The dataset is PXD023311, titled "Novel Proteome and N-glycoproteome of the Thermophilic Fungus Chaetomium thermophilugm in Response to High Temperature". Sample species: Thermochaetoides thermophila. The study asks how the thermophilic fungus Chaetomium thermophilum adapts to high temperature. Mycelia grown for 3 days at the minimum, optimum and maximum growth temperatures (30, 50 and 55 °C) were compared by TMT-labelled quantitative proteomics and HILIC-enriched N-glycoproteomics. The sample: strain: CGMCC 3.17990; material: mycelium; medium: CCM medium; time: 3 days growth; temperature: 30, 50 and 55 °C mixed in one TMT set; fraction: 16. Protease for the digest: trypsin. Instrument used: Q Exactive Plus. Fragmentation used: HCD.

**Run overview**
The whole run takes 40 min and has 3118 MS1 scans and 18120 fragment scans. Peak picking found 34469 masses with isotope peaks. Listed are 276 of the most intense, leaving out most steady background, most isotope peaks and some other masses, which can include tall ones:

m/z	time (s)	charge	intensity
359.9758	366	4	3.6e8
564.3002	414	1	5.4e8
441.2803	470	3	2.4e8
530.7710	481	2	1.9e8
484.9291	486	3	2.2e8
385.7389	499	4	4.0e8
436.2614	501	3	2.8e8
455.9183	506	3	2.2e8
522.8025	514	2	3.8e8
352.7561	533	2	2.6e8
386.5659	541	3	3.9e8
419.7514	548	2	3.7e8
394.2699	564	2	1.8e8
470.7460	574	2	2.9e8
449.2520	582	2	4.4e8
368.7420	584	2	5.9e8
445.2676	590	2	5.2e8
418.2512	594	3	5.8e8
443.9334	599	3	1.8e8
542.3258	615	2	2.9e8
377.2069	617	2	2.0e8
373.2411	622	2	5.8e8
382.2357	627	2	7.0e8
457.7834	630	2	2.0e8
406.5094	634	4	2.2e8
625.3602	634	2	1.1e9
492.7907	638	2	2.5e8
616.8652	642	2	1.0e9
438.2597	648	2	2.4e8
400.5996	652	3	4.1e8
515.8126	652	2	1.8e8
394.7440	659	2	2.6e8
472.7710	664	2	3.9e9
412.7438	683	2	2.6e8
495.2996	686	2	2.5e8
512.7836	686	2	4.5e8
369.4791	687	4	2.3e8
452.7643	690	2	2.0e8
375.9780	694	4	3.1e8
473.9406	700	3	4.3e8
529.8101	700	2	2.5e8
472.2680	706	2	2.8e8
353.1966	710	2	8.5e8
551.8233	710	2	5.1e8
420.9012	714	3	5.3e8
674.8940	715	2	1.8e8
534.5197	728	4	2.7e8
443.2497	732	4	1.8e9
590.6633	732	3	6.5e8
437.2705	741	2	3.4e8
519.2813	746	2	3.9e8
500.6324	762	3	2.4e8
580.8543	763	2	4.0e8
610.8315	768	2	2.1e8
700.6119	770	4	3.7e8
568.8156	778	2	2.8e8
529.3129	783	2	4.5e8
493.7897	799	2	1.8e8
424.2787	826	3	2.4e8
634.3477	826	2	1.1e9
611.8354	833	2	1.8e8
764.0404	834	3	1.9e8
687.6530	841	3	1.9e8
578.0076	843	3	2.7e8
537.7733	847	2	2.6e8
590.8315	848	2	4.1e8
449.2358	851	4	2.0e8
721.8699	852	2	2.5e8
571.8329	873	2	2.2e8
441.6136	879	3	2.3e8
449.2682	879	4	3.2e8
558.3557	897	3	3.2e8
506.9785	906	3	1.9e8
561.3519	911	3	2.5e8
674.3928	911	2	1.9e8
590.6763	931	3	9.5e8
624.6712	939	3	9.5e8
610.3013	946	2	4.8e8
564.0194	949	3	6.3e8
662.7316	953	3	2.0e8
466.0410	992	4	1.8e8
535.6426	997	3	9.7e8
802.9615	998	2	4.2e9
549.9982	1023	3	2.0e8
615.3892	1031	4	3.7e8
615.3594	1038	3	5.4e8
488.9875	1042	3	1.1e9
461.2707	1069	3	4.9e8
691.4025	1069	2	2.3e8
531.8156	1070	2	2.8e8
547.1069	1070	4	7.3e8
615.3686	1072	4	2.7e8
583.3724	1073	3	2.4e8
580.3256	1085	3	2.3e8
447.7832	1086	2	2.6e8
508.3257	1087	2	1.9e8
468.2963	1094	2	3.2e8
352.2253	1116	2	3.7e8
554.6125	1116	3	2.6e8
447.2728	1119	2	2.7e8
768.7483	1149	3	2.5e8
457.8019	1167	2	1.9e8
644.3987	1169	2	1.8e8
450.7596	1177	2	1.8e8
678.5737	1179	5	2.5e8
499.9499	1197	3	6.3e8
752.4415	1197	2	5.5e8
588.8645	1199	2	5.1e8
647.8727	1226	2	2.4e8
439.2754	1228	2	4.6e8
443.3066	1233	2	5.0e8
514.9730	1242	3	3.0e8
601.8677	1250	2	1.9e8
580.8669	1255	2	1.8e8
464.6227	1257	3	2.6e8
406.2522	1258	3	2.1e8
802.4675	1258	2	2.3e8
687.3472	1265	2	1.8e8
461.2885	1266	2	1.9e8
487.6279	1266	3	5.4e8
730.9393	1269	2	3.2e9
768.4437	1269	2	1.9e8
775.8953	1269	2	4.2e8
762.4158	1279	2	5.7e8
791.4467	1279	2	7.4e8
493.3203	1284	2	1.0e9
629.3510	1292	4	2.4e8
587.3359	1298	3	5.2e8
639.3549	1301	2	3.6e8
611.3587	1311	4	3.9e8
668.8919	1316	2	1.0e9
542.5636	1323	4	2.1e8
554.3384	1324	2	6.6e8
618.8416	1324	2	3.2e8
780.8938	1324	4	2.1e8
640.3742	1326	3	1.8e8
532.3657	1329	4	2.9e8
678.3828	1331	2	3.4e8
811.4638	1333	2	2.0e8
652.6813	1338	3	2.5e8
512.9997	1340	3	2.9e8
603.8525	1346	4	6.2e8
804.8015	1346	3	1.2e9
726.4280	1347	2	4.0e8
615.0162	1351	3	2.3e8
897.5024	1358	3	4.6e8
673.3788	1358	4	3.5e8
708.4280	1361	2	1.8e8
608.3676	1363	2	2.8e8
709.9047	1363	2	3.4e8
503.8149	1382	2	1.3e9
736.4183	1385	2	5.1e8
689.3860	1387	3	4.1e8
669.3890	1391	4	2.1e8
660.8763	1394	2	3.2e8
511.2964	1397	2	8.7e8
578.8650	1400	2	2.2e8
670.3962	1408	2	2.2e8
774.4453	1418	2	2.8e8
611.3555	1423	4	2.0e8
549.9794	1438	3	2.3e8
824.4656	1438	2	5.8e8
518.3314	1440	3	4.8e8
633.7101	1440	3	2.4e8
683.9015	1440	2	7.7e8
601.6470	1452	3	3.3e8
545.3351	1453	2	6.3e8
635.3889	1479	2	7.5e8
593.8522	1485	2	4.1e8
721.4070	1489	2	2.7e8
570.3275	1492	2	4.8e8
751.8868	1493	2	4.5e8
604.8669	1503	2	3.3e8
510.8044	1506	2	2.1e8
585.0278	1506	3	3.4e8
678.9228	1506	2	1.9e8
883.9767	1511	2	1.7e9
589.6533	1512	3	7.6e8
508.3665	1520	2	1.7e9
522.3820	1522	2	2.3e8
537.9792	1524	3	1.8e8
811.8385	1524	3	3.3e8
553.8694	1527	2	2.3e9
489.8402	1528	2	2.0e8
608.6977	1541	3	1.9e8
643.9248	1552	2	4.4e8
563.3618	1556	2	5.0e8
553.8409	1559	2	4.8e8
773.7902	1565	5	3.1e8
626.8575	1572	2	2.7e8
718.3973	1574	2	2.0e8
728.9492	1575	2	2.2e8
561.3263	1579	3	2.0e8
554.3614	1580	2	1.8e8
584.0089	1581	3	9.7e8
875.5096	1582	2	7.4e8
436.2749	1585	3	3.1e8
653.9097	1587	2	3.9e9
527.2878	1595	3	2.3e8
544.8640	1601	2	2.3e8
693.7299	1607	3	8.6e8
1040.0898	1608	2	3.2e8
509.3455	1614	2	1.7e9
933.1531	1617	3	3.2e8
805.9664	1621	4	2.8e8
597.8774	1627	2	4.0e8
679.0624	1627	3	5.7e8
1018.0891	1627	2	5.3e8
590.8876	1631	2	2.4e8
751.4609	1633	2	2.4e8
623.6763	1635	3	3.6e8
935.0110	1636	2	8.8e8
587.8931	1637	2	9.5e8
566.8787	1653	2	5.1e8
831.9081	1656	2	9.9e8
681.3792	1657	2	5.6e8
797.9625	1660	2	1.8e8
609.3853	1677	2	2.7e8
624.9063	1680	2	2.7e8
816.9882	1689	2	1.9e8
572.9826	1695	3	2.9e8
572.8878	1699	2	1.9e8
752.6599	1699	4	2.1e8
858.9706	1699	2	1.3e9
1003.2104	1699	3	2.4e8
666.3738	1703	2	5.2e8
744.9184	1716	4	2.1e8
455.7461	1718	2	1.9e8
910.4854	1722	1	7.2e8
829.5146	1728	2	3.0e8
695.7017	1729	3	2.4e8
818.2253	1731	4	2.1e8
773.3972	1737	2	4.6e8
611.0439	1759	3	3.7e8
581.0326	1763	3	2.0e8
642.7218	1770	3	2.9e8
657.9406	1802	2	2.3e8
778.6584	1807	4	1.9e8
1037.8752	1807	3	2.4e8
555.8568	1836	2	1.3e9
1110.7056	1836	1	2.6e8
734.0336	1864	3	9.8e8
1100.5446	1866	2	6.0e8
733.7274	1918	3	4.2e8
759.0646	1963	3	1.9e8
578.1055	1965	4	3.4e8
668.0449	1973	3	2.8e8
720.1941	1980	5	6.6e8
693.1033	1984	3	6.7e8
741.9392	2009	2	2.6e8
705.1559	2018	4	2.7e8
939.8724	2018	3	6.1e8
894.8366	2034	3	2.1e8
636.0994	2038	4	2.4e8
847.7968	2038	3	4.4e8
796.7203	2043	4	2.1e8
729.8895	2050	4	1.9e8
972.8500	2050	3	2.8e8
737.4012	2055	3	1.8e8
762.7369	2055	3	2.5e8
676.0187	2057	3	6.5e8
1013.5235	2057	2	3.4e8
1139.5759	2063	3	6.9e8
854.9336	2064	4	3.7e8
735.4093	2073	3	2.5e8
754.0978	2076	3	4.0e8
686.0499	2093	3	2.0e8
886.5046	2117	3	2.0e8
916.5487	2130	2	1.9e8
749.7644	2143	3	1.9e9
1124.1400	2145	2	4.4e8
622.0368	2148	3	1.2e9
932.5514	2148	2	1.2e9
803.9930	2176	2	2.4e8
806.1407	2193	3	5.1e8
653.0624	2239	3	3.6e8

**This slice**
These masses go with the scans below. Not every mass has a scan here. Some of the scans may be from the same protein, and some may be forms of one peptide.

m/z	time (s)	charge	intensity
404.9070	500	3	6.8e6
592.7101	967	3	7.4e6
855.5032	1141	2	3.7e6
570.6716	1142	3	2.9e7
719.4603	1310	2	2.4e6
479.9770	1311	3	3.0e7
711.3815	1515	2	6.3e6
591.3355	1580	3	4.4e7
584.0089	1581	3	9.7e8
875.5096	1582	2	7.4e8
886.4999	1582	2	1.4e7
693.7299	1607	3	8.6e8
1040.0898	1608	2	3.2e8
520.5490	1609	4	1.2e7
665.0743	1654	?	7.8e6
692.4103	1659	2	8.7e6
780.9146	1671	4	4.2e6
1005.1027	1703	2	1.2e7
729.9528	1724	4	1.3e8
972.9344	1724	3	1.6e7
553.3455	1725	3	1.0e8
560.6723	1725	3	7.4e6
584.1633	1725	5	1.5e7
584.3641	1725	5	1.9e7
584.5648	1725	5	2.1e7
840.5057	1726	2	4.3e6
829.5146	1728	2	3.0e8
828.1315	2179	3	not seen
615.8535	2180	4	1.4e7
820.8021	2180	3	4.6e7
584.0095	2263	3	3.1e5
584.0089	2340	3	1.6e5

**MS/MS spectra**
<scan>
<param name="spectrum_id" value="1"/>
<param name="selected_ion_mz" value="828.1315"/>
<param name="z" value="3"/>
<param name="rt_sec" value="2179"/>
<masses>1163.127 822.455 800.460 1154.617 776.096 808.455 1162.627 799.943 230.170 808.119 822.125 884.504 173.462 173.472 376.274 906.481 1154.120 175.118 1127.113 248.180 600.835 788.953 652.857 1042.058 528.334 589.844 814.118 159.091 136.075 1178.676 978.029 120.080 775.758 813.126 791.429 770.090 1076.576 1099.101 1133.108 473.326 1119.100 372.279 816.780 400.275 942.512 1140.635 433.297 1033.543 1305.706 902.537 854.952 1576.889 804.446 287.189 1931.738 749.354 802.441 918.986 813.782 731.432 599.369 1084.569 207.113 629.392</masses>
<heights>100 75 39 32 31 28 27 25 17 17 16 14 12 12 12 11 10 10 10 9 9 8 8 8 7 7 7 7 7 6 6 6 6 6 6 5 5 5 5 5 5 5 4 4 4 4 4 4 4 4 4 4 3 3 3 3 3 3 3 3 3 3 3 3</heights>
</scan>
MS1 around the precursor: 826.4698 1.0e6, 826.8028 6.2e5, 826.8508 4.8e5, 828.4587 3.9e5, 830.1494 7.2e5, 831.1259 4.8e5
Annotation: 822.46 [precursor-NH3+++], 1154.62 [b(17)++], 230.17 [tag ion], 822.13 [precursor-H2O+++], 906.48 [b(7)], 175.12 [y(1)], 788.95 [y(11)++], 1042.06 [y(16)++], 528.33 [b(3)], 589.84 [y(7)++], 136.08 [Imm-Y], 1178.68 [y(7)], 978.03 [y(15)++], 1076.58 [b(9)], 372.28 [a(2)], 400.28 [b(2)], 942.51 [y(14)++], 1033.54 [y(16)-NH3++], 902.54 [y(5)], 1576.89 [y(11)], 287.19 [b(1)], 599.37 [b(4)], 629.39 [y(3)-NH3]
Top candidate: (tmt)-GIQAAVDAVVEYLQQNK(tmt)R with a sodium ion in place of a proton (+21.982 Da) (unlocalised)
Confidence: strong, 90%

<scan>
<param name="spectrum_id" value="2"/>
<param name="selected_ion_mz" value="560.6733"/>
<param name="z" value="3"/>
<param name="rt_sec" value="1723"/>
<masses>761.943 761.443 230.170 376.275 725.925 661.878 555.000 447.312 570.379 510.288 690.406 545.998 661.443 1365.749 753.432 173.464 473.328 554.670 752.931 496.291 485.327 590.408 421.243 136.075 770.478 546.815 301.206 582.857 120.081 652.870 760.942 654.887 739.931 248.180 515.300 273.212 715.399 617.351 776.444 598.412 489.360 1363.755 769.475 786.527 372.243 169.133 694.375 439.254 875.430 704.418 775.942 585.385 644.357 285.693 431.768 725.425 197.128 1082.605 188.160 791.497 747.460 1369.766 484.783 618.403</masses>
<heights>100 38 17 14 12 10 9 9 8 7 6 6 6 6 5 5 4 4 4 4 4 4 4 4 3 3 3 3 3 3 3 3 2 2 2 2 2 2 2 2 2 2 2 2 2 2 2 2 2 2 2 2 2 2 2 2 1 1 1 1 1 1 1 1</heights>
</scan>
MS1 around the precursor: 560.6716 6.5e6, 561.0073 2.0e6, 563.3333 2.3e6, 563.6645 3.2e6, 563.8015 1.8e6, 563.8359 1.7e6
Annotation: 230.17 [tag ion], 376.28 [y(1)], 555.00 [precursor-NH3+++], 447.31 [y(2)], 690.41 [y(11)++], 661.44 [y(4)], 554.67 [precursor-H2O+++], 485.33 [b(3)], 301.21 [b(1)], 654.89 [y(10)++], 273.21 [a(1)], 598.41 [b(4)], 769.48 [b(6)], 372.24 [b(2)], 1082.61 [y(8)], 484.78 [y(7)++]
Top candidate: (tmt)-AALLNGVETLAK(tmt) with a sodium ion in place of a proton (+21.982 Da) (unlocalised)
Confidence: strong, 90%

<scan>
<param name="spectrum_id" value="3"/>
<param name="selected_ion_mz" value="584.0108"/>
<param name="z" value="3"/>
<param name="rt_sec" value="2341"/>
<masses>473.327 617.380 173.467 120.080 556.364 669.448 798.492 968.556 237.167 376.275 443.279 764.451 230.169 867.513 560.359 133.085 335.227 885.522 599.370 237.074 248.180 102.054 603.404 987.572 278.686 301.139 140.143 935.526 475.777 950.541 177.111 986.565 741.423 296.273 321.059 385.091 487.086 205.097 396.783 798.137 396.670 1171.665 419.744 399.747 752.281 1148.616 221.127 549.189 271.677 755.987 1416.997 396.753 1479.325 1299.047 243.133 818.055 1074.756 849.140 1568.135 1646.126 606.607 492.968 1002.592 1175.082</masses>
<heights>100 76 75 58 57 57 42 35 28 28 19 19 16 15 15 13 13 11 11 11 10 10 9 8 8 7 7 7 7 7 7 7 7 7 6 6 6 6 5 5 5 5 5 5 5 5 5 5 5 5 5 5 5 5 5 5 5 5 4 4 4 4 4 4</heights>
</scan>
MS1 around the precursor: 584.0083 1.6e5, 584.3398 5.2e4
Annotation: 473.33 [y(2)], 617.38 [y(4)], 120.08 [Imm-F], 556.36 [b(3)], 669.45 [b(4)], 798.49 [b(5)], 968.56 [b(7)-H2O], 237.17 [y(2)++], 376.28 [y(1)], 443.28 [b(2)], 764.45 [y(5)], 230.17 [tag ion], 867.51 [b(6)-H2O], 560.36 [y(3)], 885.52 [b(6)], 599.37 [y(4)-H2O], 102.05 [Imm-E], 986.57 [b(7)], 205.10 [int. FG], 271.68 [y(3)-H2O++], 243.13 [int. IE]
Top candidate: (tmt)-NVLIESTFGSPK(tmt)
Confidence: very strong, 99%

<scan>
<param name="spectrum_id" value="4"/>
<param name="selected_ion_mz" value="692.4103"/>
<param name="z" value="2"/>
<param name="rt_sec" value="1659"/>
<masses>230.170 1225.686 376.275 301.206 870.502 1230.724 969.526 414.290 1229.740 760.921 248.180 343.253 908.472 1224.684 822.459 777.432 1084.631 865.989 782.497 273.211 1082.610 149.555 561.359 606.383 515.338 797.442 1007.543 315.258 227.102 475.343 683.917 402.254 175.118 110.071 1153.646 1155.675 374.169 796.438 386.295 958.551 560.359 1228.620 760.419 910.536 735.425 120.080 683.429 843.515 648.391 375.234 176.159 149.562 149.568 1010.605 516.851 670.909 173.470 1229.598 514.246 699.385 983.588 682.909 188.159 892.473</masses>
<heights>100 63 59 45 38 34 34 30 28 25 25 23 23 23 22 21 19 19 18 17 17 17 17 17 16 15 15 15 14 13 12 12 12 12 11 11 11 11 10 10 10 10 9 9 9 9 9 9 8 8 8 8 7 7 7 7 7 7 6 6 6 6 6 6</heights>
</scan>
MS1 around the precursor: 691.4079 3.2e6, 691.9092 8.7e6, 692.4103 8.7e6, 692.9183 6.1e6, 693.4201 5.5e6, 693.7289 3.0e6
Annotation: 230.17 [tag ion], 376.28 [y(1)], 301.21 [b(1)], 969.53 [y(6)], 414.29 [b(2)], 908.47 [b(6)], 822.46 [y(5)], 777.43 [b(5)], 273.21 [a(1)], 1082.61 [y(7)], 561.36 [b(3)], 606.38 [y(3)], 1007.54 [b(7)], 475.34 [y(2)], 386.30 [a(2)], 735.43 [y(4)], 120.08 [Imm-F], 648.39 [b(4)]
Top candidate: (tmt)-AIFSEMVK(tmt) with an M+1 precursor
Confidence: very strong, 99%

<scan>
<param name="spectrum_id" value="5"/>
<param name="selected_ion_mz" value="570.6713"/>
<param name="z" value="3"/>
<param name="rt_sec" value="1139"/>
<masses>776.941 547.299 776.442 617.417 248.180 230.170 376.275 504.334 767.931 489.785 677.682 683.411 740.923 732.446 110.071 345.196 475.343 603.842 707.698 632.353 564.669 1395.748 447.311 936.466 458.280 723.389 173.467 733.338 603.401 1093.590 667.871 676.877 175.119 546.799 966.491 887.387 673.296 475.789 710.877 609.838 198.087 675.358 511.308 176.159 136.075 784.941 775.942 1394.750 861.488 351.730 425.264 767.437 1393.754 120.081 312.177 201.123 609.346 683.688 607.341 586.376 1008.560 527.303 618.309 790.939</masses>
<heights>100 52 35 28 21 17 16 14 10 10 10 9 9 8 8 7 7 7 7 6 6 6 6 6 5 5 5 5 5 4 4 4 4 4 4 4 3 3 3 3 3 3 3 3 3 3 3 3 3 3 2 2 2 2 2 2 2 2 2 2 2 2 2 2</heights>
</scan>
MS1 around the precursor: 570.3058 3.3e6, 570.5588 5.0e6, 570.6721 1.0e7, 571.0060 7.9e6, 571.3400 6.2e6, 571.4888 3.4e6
Annotation: 547.30 [b(5)++], 617.42 [y(4)], 230.17 [tag ion], 376.28 [y(1)], 504.33 [y(3)], 489.79 [b(4)++], 683.41 [y(8)++], 732.45 [y(5)], 345.20 [b(1)], 603.84 [b(6)++], 632.35 [b(7)++], 564.67 [precursor-H2O+++], 447.31 [y(2)], 1093.59 [b(5)], 667.87 [b(8)++], 861.49 [y(6)], 351.73 [b(2)++], 425.26 [b(3)++], 120.08 [Imm-F], 1008.56 [y(7)]
Top candidate: (tmt)-DK(tmt)FEN(deam)LGAK(tmt)
Confidence: very strong, 99%

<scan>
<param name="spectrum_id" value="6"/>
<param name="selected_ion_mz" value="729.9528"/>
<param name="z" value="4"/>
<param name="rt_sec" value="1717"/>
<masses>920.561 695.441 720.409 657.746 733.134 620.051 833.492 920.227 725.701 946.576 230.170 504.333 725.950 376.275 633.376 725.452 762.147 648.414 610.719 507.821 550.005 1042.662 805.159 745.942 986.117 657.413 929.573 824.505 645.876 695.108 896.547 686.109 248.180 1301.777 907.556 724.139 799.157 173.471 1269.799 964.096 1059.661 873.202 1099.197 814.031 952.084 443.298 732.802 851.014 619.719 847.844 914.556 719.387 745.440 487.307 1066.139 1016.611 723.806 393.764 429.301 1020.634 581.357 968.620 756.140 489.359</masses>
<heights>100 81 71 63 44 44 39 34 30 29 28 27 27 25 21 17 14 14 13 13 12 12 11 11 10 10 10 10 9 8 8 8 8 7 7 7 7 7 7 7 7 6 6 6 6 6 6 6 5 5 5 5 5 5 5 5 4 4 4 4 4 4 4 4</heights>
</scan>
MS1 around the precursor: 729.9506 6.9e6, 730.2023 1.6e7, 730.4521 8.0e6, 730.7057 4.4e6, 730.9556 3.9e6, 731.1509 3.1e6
Annotation: 920.56 [b(10)-H2O++], 695.44 [b(12)+++], 720.41 [y(4)], 657.75 [b(11)+++], 733.13 [b(13)+++], 620.05 [b(10)+++], 833.49 [y(5)], 725.70 [precursor-NH3++++], 946.58 [y(6)], 230.17 [tag ion], 504.33 [y(2)], 725.95 [precursor-NH3++++ isotope], 376.28 [y(1)], 633.38 [y(3)], 725.45 [precursor-H2O++++], 762.15 [b(14)+++], 507.82 [b(5)++], 550.01 [b(8)+++], 1042.66 [b(12)++], 805.16 [b(15)+++], 986.12 [b(11)++], 929.57 [b(10)++], 824.51 [b(8)++], 645.88 [b(7)++], 1269.80 [y(9)], 1059.66 [y(7)], 1099.20 [b(13)++], 814.03 [y(10)++], 952.08 [y(12)++], 443.30 [b(4)++], 847.84 [b(16)+++], 487.31 [y(2)-NH3], 1066.14 [y(14)++], 1016.61 [y(13)++], 393.76 [b(3)++], 581.36 [b(6)++]
Top candidate: (tmt)-AQK(tmt)VEFEK(tmt)PLILLSEQK(tmt)
Confidence: very strong, 99%

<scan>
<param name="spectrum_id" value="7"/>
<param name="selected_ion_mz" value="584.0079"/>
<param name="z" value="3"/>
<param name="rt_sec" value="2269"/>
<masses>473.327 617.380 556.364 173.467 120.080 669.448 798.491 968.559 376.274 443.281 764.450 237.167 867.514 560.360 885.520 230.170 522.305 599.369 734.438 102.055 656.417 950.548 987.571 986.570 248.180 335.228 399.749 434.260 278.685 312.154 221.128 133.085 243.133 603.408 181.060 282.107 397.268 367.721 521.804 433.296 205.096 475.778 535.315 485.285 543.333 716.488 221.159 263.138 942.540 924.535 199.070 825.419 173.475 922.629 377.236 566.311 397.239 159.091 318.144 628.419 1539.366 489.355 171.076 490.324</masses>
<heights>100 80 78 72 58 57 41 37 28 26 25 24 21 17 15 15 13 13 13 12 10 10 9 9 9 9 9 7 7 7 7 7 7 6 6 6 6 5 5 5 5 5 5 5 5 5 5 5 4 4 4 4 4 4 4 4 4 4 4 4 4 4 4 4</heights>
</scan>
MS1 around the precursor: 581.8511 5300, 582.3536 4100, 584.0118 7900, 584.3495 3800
Same precursor as scan 3. Recurring here: that scan's b(6), b(7), y(1), y(2), y(2)++, y(3), y(4) and y(5).
Annotation: 473.33 [y(2)], 617.38 [y(4)], 556.36 [b(3)], 120.08 [Imm-F], 669.45 [b(4)], 798.49 [b(5)], 968.56 [b(7)-H2O], 376.27 [y(1)], 443.28 [b(2)], 764.45 [y(5)], 237.17 [y(2)++], 867.51 [b(6)-H2O], 560.36 [y(3)], 885.52 [b(6)], 230.17 [tag ion], 599.37 [y(4)-H2O], 102.06 [Imm-E], 987.57 [b(7) isotope], 986.57 [b(7)], 243.13 [int. IE], 205.10 [int. FG], 543.33 [y(3)-NH3]
Top candidate: (tmt)-NVLIESTFGSPK(tmt)
Confidence: very strong, 99%

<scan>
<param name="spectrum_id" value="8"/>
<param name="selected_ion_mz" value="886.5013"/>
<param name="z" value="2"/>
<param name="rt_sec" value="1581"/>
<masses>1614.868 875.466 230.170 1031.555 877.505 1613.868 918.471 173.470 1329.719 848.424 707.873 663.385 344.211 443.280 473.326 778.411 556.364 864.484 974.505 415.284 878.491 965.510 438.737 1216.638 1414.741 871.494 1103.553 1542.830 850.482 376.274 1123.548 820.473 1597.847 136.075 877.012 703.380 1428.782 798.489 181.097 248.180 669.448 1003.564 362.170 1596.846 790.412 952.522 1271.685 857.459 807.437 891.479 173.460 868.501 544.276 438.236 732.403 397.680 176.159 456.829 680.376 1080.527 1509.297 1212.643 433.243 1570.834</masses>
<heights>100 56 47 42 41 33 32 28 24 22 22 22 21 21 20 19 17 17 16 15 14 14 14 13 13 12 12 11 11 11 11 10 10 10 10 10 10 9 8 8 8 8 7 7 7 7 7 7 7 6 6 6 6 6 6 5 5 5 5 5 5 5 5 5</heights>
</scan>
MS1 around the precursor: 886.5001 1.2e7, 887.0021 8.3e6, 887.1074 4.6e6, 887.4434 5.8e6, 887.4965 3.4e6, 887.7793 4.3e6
Relative to scan 3, the neutral mass is about 21.98 Da heavier. Recurring here: that scan's b(2), b(3), b(4), y(1) and y(2). Shifted by that mass: scan 3's b(5) to 820.47.
Annotation: 230.17 [tag ion], 1329.72 [y(10)], 344.21 [b(1)], 443.28 [b(2)], 473.33 [y(2)], 556.36 [b(3)], 415.28 [a(2)], 1216.64 [y(9)], 1103.55 [y(8)], 376.27 [y(1)], 820.47 [b(5)], 1428.78 [y(11)], 669.45 [b(4)], 952.52 [y(7)], 1212.64 [b(9)]
Top candidate: (tmt)-NVLIESTFGSPK(tmt), carrying a sodium ion in place of a proton (+21.982 Da) at an undetermined site
Confidence: strong, 90%

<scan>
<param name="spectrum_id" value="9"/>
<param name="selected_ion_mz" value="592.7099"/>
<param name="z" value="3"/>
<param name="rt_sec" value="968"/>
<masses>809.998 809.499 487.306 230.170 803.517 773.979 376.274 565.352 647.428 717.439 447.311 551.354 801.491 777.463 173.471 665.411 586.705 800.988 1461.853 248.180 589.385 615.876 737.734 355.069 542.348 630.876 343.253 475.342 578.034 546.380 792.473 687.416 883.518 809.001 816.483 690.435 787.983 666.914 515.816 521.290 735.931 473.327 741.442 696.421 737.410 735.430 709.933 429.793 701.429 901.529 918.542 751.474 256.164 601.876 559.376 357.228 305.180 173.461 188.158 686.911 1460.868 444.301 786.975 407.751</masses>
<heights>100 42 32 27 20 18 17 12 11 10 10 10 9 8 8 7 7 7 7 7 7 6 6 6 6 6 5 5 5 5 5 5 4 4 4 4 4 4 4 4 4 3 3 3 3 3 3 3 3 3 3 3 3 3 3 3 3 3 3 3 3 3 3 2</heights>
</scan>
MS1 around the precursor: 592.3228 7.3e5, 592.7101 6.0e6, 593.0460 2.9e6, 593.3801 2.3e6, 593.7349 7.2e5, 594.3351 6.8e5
Annotation: 487.31 [b(4)++], 230.17 [tag ion], 803.52 [y(6)], 376.27 [y(1)], 565.35 [b(6)++], 647.43 [y(4)], 717.44 [y(9)++], 447.31 [y(2)], 665.41 [b(8)++], 586.71 [precursor-H2O+++], 615.88 [b(7)++], 343.25 [b(1)], 546.38 [y(3)], 666.91 [y(8)++], 515.82 [b(5)++], 444.30 [b(2)]
Top candidate: (tmt)-ITK(tmt)D(cam)GVTVAK(tmt)
Confidence: moderate, 70%

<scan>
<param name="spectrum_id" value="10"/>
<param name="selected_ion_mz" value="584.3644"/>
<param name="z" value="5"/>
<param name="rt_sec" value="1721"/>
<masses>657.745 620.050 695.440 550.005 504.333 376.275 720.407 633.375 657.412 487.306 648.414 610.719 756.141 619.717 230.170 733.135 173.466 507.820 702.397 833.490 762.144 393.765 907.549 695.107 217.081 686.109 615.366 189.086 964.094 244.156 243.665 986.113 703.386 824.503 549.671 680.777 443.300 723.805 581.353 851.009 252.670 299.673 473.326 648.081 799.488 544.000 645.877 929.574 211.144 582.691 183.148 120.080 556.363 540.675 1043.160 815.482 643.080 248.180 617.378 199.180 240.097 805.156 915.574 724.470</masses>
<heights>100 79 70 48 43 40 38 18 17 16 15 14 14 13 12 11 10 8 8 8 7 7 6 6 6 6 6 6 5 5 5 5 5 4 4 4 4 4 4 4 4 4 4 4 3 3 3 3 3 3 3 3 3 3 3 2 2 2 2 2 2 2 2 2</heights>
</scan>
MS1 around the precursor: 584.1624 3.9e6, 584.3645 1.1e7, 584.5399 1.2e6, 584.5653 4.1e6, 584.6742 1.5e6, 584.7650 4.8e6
Annotation: 657.75 [b(11)+++], 620.05 [b(10)+++], 695.44 [b(12)+++], 550.01 [b(8)+++], 504.33 [y(2)], 376.28 [y(1)], 720.41 [y(4)], 633.38 [y(3)], 487.31 [y(2)-NH3], 230.17 [tag ion], 733.14 [b(13)+++], 507.82 [b(5)++], 702.40 [y(4)-H2O], 833.49 [y(5)], 762.14 [b(14)+++], 393.77 [b(3)++], 217.08 [int. SE], 615.37 [y(3)-H2O], 189.09 [int. SE-CO], 244.16 [y(2)-NH3++], 986.11 [b(11)++], 703.39 [y(4)-NH3], 824.50 [b(8)++], 443.30 [b(4)++], 581.35 [b(6)++], 252.67 [y(2)++], 645.88 [b(7)++], 929.57 [b(10)++], 211.14 [int. PL], 183.15 [int. PL-CO], 120.08 [Imm-F], 815.48 [y(5)-H2O], 805.16 [b(15)+++]
Top candidate: (tmt)-AQK(tmt)VEFEK(tmt)PLILLSEQK(tmt) with an M+1 precursor
Confidence: very strong, 99%

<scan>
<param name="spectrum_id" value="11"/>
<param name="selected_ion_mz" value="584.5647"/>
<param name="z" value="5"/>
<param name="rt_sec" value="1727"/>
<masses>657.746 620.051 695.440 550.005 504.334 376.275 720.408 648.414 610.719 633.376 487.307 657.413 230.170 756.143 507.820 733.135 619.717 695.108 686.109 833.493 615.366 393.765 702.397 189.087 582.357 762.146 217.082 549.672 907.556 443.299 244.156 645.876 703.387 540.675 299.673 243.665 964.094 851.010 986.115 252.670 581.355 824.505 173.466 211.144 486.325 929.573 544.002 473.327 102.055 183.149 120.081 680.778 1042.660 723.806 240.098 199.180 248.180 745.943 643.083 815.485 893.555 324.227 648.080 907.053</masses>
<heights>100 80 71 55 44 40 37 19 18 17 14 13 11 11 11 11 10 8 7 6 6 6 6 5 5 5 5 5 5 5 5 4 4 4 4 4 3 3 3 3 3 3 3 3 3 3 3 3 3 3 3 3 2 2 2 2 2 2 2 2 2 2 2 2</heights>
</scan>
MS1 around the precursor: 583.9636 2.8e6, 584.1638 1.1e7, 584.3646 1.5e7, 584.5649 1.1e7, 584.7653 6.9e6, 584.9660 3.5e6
Annotation: 657.75 [b(11)+++], 620.05 [b(10)+++], 695.44 [b(12)+++], 550.01 [b(8)+++], 504.33 [y(2)], 376.28 [y(1)], 720.41 [y(4)], 633.38 [y(3)], 487.31 [y(2)-NH3], 230.17 [tag ion], 507.82 [b(5)++], 733.14 [b(13)+++], 833.49 [y(5)], 615.37 [y(3)-H2O], 393.77 [b(3)++], 702.40 [y(4)-H2O], 189.09 [int. SE-CO], 582.36 [b(9)+++], 762.15 [b(14)+++], 217.08 [int. SE], 443.30 [b(4)++], 244.16 [y(2)-NH3++], 645.88 [b(7)++], 703.39 [y(4)-NH3], 986.12 [b(11)++], 252.67 [y(2)++], 581.36 [b(6)++], 824.51 [b(8)++], 211.14 [int. PL], 486.33 [y(2)-H2O], 929.57 [b(10)++], 102.06 [Imm-E], 183.15 [int. PL-CO], 120.08 [Imm-F], 1042.66 [b(12)++], 815.49 [y(5)-H2O], 324.23 [int. PLI]
Top candidate: (tmt)-AQK(tmt)VEFEK(tmt)PLILLSEQK(tmt) with an M+2 precursor
Confidence: very strong, 99%

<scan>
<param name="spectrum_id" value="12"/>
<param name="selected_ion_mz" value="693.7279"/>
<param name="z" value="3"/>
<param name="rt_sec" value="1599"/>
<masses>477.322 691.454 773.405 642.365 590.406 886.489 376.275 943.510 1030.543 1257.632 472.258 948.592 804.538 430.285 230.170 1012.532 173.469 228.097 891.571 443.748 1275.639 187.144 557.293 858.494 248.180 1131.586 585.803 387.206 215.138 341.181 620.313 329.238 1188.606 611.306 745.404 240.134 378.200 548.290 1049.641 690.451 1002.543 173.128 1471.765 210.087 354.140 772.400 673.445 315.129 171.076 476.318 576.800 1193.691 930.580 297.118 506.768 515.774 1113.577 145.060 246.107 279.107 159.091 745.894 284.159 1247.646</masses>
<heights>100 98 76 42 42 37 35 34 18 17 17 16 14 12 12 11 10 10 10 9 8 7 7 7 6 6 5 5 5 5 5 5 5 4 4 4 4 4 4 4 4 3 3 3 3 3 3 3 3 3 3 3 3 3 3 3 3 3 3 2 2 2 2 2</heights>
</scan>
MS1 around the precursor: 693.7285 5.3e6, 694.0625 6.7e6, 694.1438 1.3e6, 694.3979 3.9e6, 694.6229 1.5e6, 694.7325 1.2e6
Annotation: 477.32 [y(2)], 691.45 [y(4)], 773.41 [b(5)], 642.37 [b(4)], 590.41 [y(3)], 886.49 [b(6)], 376.28 [y(1)], 943.51 [b(7)], 1030.54 [b(8)], 1257.63 [b(11)-H2O], 948.59 [y(7)], 804.54 [y(5)], 430.29 [b(2)], 230.17 [tag ion], 1012.53 [b(8)-H2O], 228.10 [int. GST-H2O], 891.57 [y(6)], 1275.64 [b(11)], 187.14 [int. IT-CO], 858.49 [a(6)], 1131.59 [b(9)], 215.14 [int. IT], 329.24 [b(1)], 1188.61 [b(10)], 1049.64 [y(8)], 1002.54 [a(8)], 1471.77 [b(13)-H2O], 673.45 [y(4)-H2O], 1193.69 [y(10)], 930.58 [y(7)-H2O], 1113.58 [b(9)-H2O], 145.06 [int. GS], 246.11 [int. GST], 1247.65 [a(11)]
Top candidate: (tmt)-VTPDMLGSTGSITITK(tmt)
Confidence: very strong, 99%

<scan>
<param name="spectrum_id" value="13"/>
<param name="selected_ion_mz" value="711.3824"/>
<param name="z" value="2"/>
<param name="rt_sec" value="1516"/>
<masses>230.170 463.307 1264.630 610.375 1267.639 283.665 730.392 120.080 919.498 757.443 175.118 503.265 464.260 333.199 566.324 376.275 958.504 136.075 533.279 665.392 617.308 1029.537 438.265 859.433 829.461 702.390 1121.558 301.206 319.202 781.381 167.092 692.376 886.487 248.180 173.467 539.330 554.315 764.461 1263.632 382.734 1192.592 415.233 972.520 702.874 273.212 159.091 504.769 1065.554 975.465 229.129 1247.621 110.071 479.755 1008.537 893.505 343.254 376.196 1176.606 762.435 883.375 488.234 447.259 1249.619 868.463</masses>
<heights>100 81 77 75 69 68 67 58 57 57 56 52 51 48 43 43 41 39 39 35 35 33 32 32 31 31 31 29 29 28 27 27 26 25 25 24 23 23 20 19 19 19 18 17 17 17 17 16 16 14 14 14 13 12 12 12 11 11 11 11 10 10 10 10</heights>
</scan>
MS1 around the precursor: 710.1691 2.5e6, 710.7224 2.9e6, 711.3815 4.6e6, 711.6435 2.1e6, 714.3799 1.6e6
Annotation: 230.17 [tag ion], 730.39 [b(5)], 120.08 [Imm-F], 919.50 [y(8)], 175.12 [y(1)], 503.27 [b(3)], 464.26 [y(4)], 958.50 [b(7)], 617.31 [b(4)], 1029.54 [b(8)], 829.46 [b(6)], 1121.56 [y(10)], 301.21 [b(1)], 692.38 [y(6)], 702.87 [precursor-NH3++], 273.21 [a(1)], 229.13 [y(2)-NH3], 376.20 [y(3)-NH3], 1176.61 [b(9)]
Top candidate: (tmt)-ASDNIVEAFAR
Confidence: very strong, 99%

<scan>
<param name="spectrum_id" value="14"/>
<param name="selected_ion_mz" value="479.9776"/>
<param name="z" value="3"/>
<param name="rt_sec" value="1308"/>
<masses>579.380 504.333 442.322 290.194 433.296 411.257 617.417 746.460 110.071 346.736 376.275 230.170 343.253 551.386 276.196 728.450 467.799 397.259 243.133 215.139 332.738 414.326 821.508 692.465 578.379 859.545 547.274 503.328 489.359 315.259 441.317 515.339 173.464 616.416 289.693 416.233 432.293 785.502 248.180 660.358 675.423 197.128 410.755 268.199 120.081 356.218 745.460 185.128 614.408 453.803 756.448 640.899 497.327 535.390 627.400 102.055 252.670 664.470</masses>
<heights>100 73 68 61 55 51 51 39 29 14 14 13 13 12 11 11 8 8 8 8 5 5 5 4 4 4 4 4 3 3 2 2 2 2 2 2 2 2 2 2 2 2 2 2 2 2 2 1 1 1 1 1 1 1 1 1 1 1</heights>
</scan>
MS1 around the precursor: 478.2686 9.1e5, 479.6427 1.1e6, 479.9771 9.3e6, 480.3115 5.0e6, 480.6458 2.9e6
Annotation: 579.38 [b(3)], 504.33 [y(3)], 442.32 [b(2)], 290.19 [b(3)++], 433.30 [y(2)], 411.26 [b(5)++], 617.42 [y(4)], 746.46 [y(5)], 110.07 [Imm-H], 346.74 [b(4)++], 376.28 [y(1)], 230.17 [tag ion], 343.25 [b(1)], 551.39 [a(3)], 728.45 [y(5)-H2O], 467.80 [b(6)++], 243.13 [int. IE], 215.14 [int. IE-CO], 414.33 [a(2)], 821.51 [b(5)], 692.47 [b(4)], 859.55 [y(6)], 315.26 [a(1)], 356.22 [int. IEL], 185.13 [int. LA], 102.06 [Imm-E], 252.67 [y(3)++], 664.47 [a(4)]
Top candidate: (tmt)-LVHIELAGK(tmt)
Confidence: very strong, 99%

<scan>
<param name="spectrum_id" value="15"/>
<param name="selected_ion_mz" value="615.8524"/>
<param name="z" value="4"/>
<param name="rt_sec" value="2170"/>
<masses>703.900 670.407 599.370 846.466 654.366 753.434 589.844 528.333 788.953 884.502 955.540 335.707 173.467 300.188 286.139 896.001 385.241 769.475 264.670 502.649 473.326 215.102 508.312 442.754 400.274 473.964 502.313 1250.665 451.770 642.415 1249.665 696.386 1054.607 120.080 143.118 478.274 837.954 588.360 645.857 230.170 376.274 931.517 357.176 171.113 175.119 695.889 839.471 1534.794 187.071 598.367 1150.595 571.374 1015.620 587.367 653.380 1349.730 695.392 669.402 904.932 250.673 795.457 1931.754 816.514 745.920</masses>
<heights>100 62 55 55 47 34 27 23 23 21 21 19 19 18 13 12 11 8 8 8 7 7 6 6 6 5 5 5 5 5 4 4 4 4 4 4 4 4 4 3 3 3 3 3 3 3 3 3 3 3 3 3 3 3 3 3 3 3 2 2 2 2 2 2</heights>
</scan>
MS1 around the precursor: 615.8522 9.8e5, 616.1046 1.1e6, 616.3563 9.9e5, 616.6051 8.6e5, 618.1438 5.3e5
Relative to scan 1, this peptide measures about 21.99 Da lighter. Shared peaks include that scan's b(2), b(3), b(4), y(1), y(7)++ and y(11)++. Moved by the same mass, divided by the ion's charge: that scan's b(7) to 884.50, b(9) to 1054.61, y(14)++ to 931.52.
Annotation: 703.90 [y(9)++], 670.41 [b(5)], 599.37 [b(4)], 846.47 [y(12)++], 654.37 [y(8)++], 753.43 [y(10)++], 589.84 [y(7)++], 528.33 [b(3)], 788.95 [y(11)++], 884.50 [b(7)], 955.54 [b(8)], 286.14 [int. AVD], 896.00 [y(13)++], 769.48 [b(6)], 215.10 [int. VD], 508.31 [y(6)++], 400.27 [b(2)], 451.77 [y(5)++], 642.42 [a(5)], 696.39 [y(9)-NH3++ 2nd isotope], 1054.61 [b(9)], 143.12 [int. AV-CO], 837.95 [y(12)-NH3++], 645.86 [y(8)-NH3++], 230.17 [tag ion], 931.52 [y(14)++], 357.18 [int. AAVD], 171.11 [int. AV], 175.12 [y(1)], 695.89 [y(9)-NH3++ isotope], 187.07 [int. DA], 571.37 [a(4)], 1015.62 [y(6)], 653.38 [b(5)-NH3], 695.39 [y(9)-NH3++]
Top candidate: (tmt)-GIQAAVDAVVEYLQQNK(tmt)R
Confidence: very strong, 99%

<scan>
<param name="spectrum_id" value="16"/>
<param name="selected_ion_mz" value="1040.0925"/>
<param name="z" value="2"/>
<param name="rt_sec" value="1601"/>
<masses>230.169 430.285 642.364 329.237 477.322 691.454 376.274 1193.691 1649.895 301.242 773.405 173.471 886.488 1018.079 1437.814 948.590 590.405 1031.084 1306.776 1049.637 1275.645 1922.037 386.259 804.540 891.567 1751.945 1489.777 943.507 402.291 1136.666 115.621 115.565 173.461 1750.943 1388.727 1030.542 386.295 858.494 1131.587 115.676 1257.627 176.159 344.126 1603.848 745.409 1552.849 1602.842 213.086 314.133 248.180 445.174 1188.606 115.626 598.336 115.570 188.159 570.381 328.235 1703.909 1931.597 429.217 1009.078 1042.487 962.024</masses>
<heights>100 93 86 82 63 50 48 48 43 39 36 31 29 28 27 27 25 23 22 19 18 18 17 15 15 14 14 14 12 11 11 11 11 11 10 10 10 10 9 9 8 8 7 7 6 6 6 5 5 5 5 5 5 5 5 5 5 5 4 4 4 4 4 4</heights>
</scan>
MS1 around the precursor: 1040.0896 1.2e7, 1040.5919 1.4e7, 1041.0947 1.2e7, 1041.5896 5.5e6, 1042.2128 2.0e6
Same neutral mass as scan 12, at another charge and at about the same time. Shared peaks include scan 12's y(2), y(3), y(4), y(5), y(6), y(7), y(8) and y(10).
Annotation: 230.17 [tag ion], 430.29 [b(2)], 642.36 [b(4)], 329.24 [b(1)], 477.32 [y(2)], 691.45 [y(4)], 376.27 [y(1)], 1193.69 [y(10)], 1649.90 [y(14)], 301.24 [a(1)], 773.41 [b(5)], 886.49 [b(6)], 1437.81 [y(12)], 948.59 [y(7)], 590.41 [y(3)], 1031.08 [precursor-H2O++], 1306.78 [y(11)], 1049.64 [y(8)], 1275.65 [b(11)], 804.54 [y(5)], 891.57 [y(6)], 1751.95 [y(15) isotope], 1489.78 [b(13)], 943.51 [b(7)], 402.29 [a(2)], 1136.67 [y(9)], 1750.94 [y(15)], 1388.73 [b(12)], 1030.54 [b(8)], 858.49 [a(6)], 1131.59 [b(9)], 1257.63 [b(11)-H2O], 344.13 [int. PDM], 745.41 [a(5)], 1552.85 [y(13)], 213.09 [int. PD], 314.13 [int. TPD], 445.17 [int. TPDM], 1188.61 [b(10)], 1703.91 [b(15)]
Top candidate: (tmt)-VTPDMLGSTGSITITK(tmt)
Confidence: very strong, 99%

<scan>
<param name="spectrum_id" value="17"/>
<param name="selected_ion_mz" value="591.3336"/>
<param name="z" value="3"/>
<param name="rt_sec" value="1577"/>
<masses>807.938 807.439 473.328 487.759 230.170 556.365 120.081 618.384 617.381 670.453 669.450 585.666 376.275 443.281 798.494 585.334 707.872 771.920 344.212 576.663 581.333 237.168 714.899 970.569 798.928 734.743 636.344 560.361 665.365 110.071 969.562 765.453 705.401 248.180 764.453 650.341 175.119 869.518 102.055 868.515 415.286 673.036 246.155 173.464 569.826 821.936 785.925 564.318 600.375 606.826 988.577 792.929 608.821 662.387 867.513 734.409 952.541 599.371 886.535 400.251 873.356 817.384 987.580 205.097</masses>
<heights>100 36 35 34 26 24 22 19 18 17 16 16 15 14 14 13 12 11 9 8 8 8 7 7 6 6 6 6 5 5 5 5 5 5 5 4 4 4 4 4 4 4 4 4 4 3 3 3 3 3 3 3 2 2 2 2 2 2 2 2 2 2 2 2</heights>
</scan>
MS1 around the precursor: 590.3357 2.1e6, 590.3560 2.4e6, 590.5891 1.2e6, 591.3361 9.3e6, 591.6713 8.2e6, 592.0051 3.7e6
The same neutral mass and time as scan 8, whose b(2), b(3), b(4), y(2) and y(7) are here too. So it is probably the same peptide, though this scan can't settle it alone.
Annotation: no ion series assigned
Top candidate: no reliable match

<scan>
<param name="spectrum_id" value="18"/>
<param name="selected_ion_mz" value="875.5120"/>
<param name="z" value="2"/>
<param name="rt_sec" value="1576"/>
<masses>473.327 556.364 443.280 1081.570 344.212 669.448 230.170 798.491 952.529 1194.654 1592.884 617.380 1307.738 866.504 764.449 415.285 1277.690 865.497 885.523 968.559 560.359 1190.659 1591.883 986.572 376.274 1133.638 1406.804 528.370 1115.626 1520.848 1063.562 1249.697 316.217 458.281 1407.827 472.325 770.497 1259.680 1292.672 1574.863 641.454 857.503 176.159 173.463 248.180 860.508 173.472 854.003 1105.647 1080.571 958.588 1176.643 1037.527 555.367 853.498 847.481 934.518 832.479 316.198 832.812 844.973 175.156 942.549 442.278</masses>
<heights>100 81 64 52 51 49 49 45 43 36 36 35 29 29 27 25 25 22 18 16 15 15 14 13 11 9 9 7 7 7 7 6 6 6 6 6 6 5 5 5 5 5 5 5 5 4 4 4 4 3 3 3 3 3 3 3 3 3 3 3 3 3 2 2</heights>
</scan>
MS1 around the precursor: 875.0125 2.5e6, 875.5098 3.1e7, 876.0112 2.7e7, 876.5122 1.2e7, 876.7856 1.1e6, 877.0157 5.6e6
Same neutral mass as scan 3, in a different charge state, but 13 min earlier. Recurring here: scan 3's b(5), b(6), b(7), y(1), y(2), y(3), y(4) and y(5).
Annotation: 473.33 [y(2)], 556.36 [b(3)], 443.28 [b(2)], 1081.57 [y(8)], 344.21 [b(1)], 669.45 [b(4)], 230.17 [tag ion], 798.49 [b(5)], 952.53 [y(7)], 1194.65 [y(9)], 617.38 [y(4)], 1307.74 [y(10)], 866.50 [precursor-H2O++], 764.45 [y(5)], 415.29 [a(2)], 1277.69 [b(10)], 865.50 [y(6)], 885.52 [b(6)], 968.56 [b(7)-H2O], 560.36 [y(3)], 1190.66 [b(9)], 986.57 [b(7)], 376.27 [y(1)], 1133.64 [b(8)], 1406.80 [y(11)], 528.37 [a(3)], 1115.63 [b(8)-H2O], 1063.56 [y(8)-H2O], 1249.70 [a(10)], 316.22 [a(1)], 770.50 [a(5)], 1259.68 [b(10)-H2O], 641.45 [a(4)], 1105.65 [a(8)], 1176.64 [y(9)-H2O], 847.48 [y(6)-H2O], 934.52 [y(7)-H2O]
Top candidate: (tmt)-NVLIESTFGSPK(tmt)
Confidence: very strong, 99%

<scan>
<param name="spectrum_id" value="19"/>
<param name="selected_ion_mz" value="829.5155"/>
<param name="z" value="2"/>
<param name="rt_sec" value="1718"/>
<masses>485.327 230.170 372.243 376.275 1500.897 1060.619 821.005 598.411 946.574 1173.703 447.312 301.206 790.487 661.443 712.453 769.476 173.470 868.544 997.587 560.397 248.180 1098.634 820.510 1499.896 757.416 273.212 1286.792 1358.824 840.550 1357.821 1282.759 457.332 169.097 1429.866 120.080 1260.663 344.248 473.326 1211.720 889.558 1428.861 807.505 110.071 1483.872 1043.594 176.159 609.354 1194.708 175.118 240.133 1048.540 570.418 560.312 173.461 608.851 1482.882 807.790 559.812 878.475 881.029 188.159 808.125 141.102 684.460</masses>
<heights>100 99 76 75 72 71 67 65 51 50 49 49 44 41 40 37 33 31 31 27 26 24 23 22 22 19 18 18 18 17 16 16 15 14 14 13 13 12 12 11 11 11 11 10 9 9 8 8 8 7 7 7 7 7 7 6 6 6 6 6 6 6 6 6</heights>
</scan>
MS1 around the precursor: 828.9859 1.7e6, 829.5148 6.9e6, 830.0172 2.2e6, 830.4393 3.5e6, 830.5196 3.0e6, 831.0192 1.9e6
Compared with scan 2, the neutral mass is about 21.98 Da lighter. Shared peaks include that scan's b(1), b(2), b(3), b(4), b(6), y(1), y(2) and y(4). Moved by the same mass: that scan's y(8) to 1060.62.
Annotation: 485.33 [b(3)], 230.17 [tag ion], 372.24 [b(2)], 376.28 [y(1)], 1060.62 [y(8)], 821.01 [precursor-NH3++], 598.41 [b(4)], 946.57 [y(7)], 1173.70 [y(9)], 447.31 [y(2)], 301.21 [b(1)], 790.49 [y(5)], 661.44 [y(4)], 712.45 [b(5)], 769.48 [b(6)], 868.54 [b(7)], 997.59 [b(8)], 560.40 [y(3)], 1098.63 [b(9)], 820.51 [precursor-H2O++], 273.21 [a(1)], 1286.79 [y(10)], 1358.82 [y(11) isotope], 840.55 [a(7)], 1357.82 [y(11)], 1282.76 [b(11)], 457.33 [a(3)], 344.25 [a(2)], 1211.72 [b(10)], 889.56 [y(6)], 1043.59 [y(8)-NH3], 570.42 [a(4)], 684.46 [a(5)]
Top candidate: (tmt)-AALLNGVETLAK(tmt)
Confidence: very strong, 99%

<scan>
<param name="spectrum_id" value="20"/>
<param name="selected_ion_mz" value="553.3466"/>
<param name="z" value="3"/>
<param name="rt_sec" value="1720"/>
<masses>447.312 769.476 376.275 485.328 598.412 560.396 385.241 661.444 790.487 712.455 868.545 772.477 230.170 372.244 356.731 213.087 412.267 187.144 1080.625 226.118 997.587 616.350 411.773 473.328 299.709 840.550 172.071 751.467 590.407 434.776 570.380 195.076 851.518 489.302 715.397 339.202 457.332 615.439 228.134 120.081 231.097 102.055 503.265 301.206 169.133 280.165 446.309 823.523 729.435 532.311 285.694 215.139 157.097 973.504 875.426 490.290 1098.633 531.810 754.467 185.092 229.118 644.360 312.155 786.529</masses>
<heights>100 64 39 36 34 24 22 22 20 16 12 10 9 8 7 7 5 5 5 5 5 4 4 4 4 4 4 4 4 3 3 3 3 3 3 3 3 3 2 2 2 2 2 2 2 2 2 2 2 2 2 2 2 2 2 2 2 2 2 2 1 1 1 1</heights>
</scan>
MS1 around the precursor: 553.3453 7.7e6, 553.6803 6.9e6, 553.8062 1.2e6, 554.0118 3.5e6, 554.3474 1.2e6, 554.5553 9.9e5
The same neutral mass as scan 19, at another charge and at about the same time. Shared peaks include scan 19's b(7), b(8), b(9), y(1), y(2), y(3), y(4) and y(5).
Annotation: 447.31 [y(2)], 769.48 [b(6)], 376.28 [y(1)], 485.33 [b(3)], 598.41 [b(4)], 560.40 [y(3)], 661.44 [y(4)], 790.49 [y(5)], 712.46 [b(5)], 868.55 [b(7)], 772.48 [y(5)-H2O], 230.17 [tag ion], 372.24 [b(2)], 213.09 [int. ET-H2O], 187.14 [int. TL-CO], 1080.63 [b(9)-H2O], 997.59 [b(8)], 840.55 [a(7)], 172.07 [int. NG], 751.47 [b(6)-H2O], 851.52 [b(7)-NH3], 457.33 [a(3)], 228.13 [int. LN], 231.10 [int. ET], 102.06 [Imm-E], 301.21 [b(1)], 215.14 [int. TL], 157.10 [int. GV], 1098.63 [b(9)], 229.12 [int. VE]
Top candidate: (tmt)-AALLNGVETLAK(tmt)
Confidence: very strong, 99%
Likely co-fragmented peptide: (tmt)-EGSLLEDFNPPVNPPK(tmt), 4+, precursor 553.56. Ions: 473.33 [y(2)], 503.27 [b(3)], 570.38 [y(3)], 616.35 [b(4)], 729.44 [b(5)], 973.50 [b(7)]

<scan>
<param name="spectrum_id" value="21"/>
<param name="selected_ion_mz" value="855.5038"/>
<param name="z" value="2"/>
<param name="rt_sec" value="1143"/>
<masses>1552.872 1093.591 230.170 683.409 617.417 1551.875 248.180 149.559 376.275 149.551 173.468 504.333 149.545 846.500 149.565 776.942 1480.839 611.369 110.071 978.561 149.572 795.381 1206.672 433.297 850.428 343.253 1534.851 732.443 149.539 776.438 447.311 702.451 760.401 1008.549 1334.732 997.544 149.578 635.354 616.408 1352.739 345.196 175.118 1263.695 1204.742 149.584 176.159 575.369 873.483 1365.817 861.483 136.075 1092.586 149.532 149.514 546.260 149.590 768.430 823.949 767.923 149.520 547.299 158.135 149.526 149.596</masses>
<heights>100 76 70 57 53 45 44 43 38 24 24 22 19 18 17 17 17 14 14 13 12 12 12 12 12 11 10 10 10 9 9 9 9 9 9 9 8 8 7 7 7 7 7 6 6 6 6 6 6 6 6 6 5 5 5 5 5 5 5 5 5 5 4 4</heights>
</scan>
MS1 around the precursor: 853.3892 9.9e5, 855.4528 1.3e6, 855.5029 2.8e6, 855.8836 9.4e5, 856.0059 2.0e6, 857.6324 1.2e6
Same neutral mass as scan 5, at another charge and at about the same time. Recurring here: that scan's y(1), y(2), y(3), y(4), y(5), y(6), y(7) and y(8)++.
Annotation: 1093.59 [b(5)], 230.17 [tag ion], 683.41 [y(8)++], 617.42 [y(4)], 376.28 [y(1)], 504.33 [y(3)], 846.50 [precursor-H2O++], 978.56 [b(4)], 1206.67 [b(6)], 732.44 [y(5)], 447.31 [y(2)], 702.45 [b(2)], 1008.55 [y(7)], 1334.73 [b(8)], 345.20 [b(1)], 1263.70 [b(7)], 1365.82 [y(8)], 861.48 [y(6)], 547.30 [b(5)++]
Top candidate: (tmt)-DK(tmt)FEN(deam)LGAK(tmt)
Confidence: very strong, 99%

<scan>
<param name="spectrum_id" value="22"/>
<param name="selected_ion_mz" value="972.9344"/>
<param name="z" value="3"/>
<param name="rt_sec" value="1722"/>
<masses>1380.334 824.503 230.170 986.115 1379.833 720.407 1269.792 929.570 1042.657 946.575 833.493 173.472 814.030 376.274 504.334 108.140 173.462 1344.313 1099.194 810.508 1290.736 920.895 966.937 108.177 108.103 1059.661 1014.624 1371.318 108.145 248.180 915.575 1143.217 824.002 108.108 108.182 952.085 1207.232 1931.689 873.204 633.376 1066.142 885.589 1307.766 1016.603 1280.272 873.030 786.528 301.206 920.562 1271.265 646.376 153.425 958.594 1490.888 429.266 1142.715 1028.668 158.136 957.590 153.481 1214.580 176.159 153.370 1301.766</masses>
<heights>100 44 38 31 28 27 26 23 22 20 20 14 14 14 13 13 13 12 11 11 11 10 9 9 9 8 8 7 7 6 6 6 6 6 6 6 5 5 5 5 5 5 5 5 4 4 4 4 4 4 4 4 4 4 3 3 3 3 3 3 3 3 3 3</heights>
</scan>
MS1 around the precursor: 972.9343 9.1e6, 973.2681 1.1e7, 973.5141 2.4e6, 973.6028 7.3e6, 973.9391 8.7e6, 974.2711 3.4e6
Same neutral mass as scan 6, in a different charge state and at about the same time. Recurring here: that scan's y(5), y(6), y(7), y(9), y(10)++, y(12)++, y(13)++ and y(14)++.
Annotation: 824.50 [b(8)++], 230.17 [tag ion], 986.12 [b(11)++], 720.41 [y(4)], 1269.79 [y(9)], 929.57 [b(10)++], 1042.66 [b(12)++], 946.58 [y(6)], 833.49 [y(5)], 814.03 [y(10)++], 376.27 [y(1)], 504.33 [y(2)], 1099.19 [b(13)++], 1290.74 [b(7)], 966.94 [precursor-H2O+++], 1059.66 [y(7)], 1014.62 [b(5)], 1143.22 [b(14)++ isotope], 952.09 [y(12)++], 1207.23 [b(15)++], 633.38 [y(3)], 1066.14 [y(14)++], 885.59 [b(4)], 1016.60 [y(13)++], 873.03 [b(9)++], 786.53 [b(3)], 301.21 [b(1)], 920.56 [b(10)-H2O++], 1271.27 [b(16)++], 429.27 [b(2)], 1142.72 [b(14)++]
Top candidate: (tmt)-AQK(tmt)VEFEK(tmt)PLILLSEQK(tmt)
Confidence: very strong, 99%

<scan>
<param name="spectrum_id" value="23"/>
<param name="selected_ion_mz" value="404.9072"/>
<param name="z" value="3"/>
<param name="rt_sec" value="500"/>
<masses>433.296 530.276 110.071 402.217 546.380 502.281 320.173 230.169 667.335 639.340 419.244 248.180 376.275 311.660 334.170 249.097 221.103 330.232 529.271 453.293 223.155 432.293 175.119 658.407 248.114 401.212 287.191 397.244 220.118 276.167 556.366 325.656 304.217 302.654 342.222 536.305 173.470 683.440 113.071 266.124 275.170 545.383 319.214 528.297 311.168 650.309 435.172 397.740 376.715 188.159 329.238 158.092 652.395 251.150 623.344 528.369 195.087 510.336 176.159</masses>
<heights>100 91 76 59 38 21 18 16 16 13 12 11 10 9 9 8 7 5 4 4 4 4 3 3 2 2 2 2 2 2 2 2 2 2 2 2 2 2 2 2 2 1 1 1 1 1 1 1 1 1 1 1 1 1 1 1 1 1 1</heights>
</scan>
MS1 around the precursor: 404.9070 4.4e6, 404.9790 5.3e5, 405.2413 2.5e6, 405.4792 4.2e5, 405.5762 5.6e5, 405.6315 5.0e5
Annotation: 433.30 [y(2)], 530.28 [b(3)], 110.07 [Imm-H], 402.22 [b(2)], 546.38 [y(3)], 502.28 [a(3)], 230.17 [tag ion], 667.34 [b(4)], 639.34 [a(4)], 376.28 [y(1)], 334.17 [b(4)++], 223.16 [int. HI-CO], 287.19 [b(1)], 325.66 [b(4)-NH3++], 342.22 [y(4)++], 683.44 [y(4)], 266.12 [int. QH], 650.31 [b(4)-NH3], 397.74 [y(5)-NH3++], 251.15 [int. HI], 528.37 [y(3)-H2O]
Top candidate: (tmt)-GDQHIGK(tmt)
Confidence: very strong, 99%

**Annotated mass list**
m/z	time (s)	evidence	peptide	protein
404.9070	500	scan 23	(tmt)-GDQHIGK(tmt)	Mitochondrial heat shock protein 60-like protein (G0RYB3)
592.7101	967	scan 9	(tmt)-ITK(tmt)D(cam)GVTVAK(tmt) (uncertain)	Mitochondrial heat shock protein 60-like protein (G0RYB3), if the peptide is right
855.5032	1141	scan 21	(tmt)-DK(tmt)FEN(deam)LGAK(tmt)	Mitochondrial heat shock protein 60-like protein (G0RYB3)
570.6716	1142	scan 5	(tmt)-DK(tmt)FEN(deam)LGAK(tmt)	Mitochondrial heat shock protein 60-like protein (G0RYB3)
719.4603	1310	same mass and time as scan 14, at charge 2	(tmt)-LVHIELAGK(tmt)	Bacteriophage T5 Orf172 DNA-binding domain-containing protein (G0SH50)
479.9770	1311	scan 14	(tmt)-LVHIELAGK(tmt)	Bacteriophage T5 Orf172 DNA-binding domain-containing protein (G0SH50)
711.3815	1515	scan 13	(tmt)-ASDNIVEAFAR	Bacteriophage T5 Orf172 DNA-binding domain-containing protein (G0SH50)
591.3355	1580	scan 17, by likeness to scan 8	(tmt)-NVLIESTFGSPK(tmt) + a sodium ion in place of a proton (+21.982 Da) (site open)	Mitochondrial heat shock protein 60-like protein (G0RYB3)
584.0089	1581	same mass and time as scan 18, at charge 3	(tmt)-NVLIESTFGSPK(tmt)	Mitochondrial heat shock protein 60-like protein (G0RYB3)
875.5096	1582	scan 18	(tmt)-NVLIESTFGSPK(tmt)	Mitochondrial heat shock protein 60-like protein (G0RYB3)
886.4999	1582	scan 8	(tmt)-NVLIESTFGSPK(tmt) + a sodium ion in place of a proton (+21.982 Da) (site open)	Mitochondrial heat shock protein 60-like protein (G0RYB3)
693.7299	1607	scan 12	(tmt)-VTPDMLGSTGSITITK(tmt)	Mitochondrial heat shock protein 60-like protein (G0RYB3)
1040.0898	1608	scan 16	(tmt)-VTPDMLGSTGSITITK(tmt)	Mitochondrial heat shock protein 60-like protein (G0RYB3)
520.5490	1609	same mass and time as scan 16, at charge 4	(tmt)-VTPDMLGSTGSITITK(tmt)	Mitochondrial heat shock protein 60-like protein (G0RYB3)
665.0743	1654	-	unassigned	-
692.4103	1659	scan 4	(tmt)-AIFSEMVK(tmt) with an M+1 precursor	Mitochondrial heat shock protein 60-like protein (G0RYB3)
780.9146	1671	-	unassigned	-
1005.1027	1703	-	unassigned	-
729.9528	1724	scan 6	(tmt)-AQK(tmt)VEFEK(tmt)PLILLSEQK(tmt)	Mitochondrial heat shock protein 60-like protein (G0RYB3)
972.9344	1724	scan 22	(tmt)-AQK(tmt)VEFEK(tmt)PLILLSEQK(tmt)	Mitochondrial heat shock protein 60-like protein (G0RYB3)
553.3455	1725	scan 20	(tmt)-AALLNGVETLAK(tmt)	Mitochondrial heat shock protein 60-like protein (G0RYB3)
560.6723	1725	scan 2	(tmt)-AALLNGVETLAK(tmt) plus a sodium ion in place of a proton (+21.982 Da), site not determined	Mitochondrial heat shock protein 60-like protein (G0RYB3)
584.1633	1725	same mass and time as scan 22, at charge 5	(tmt)-AQK(tmt)VEFEK(tmt)PLILLSEQK(tmt)	Mitochondrial heat shock protein 60-like protein (G0RYB3)
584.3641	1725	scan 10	(tmt)-AQK(tmt)VEFEK(tmt)PLILLSEQK(tmt) with an M+1 precursor	Mitochondrial heat shock protein 60-like protein (G0RYB3)
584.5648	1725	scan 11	(tmt)-AQK(tmt)VEFEK(tmt)PLILLSEQK(tmt) with an M+2 precursor	Mitochondrial heat shock protein 60-like protein (G0RYB3)
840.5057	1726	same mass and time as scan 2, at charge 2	(tmt)-AALLNGVETLAK(tmt) with a sodium ion in place of a proton (+21.982 Da); the site is not settled	Mitochondrial heat shock protein 60-like protein (G0RYB3)
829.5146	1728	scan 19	(tmt)-AALLNGVETLAK(tmt)	Mitochondrial heat shock protein 60-like protein (G0RYB3)
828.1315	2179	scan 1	(tmt)-GIQAAVDAVVEYLQQNK(tmt)R with a sodium ion in place of a proton (+21.982 Da); the site is not settled	Mitochondrial heat shock protein 60-like protein (G0RYB3)
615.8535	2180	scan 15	(tmt)-GIQAAVDAVVEYLQQNK(tmt)R	Mitochondrial heat shock protein 60-like protein (G0RYB3)
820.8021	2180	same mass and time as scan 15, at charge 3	(tmt)-GIQAAVDAVVEYLQQNK(tmt)R	Mitochondrial heat shock protein 60-like protein (G0RYB3)
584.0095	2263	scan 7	(tmt)-NVLIESTFGSPK(tmt)	Mitochondrial heat shock protein 60-like protein (G0RYB3)
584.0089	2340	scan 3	(tmt)-NVLIESTFGSPK(tmt)	Mitochondrial heat shock protein 60-like protein (G0RYB3)

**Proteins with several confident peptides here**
- Scans 1, 2, 3, 4, 5, 6, 7, 8, 10, 11, 12, 15, 16, 18, 19, 20, 21, 22 and 23: 8 peptides of Mitochondrial heat shock protein 60-like protein (CTHT_0006080, G0RYB3, Chaetomium thermophilum). These scans cover residues 40-51, 63-74, 90-98, 124-131, 145-162, 180-186, 236-252 and 338-353 of its 575 residues. Scan 9 may belong here too.
- Scans 13 and 14: 2 peptides of Bacteriophage T5 Orf172 DNA-binding domain-containing protein (CTHT_0068700, G0SH50, Chaetomium thermophilum). These scans cover residues 250-260 and 341-349 of its 399 residues.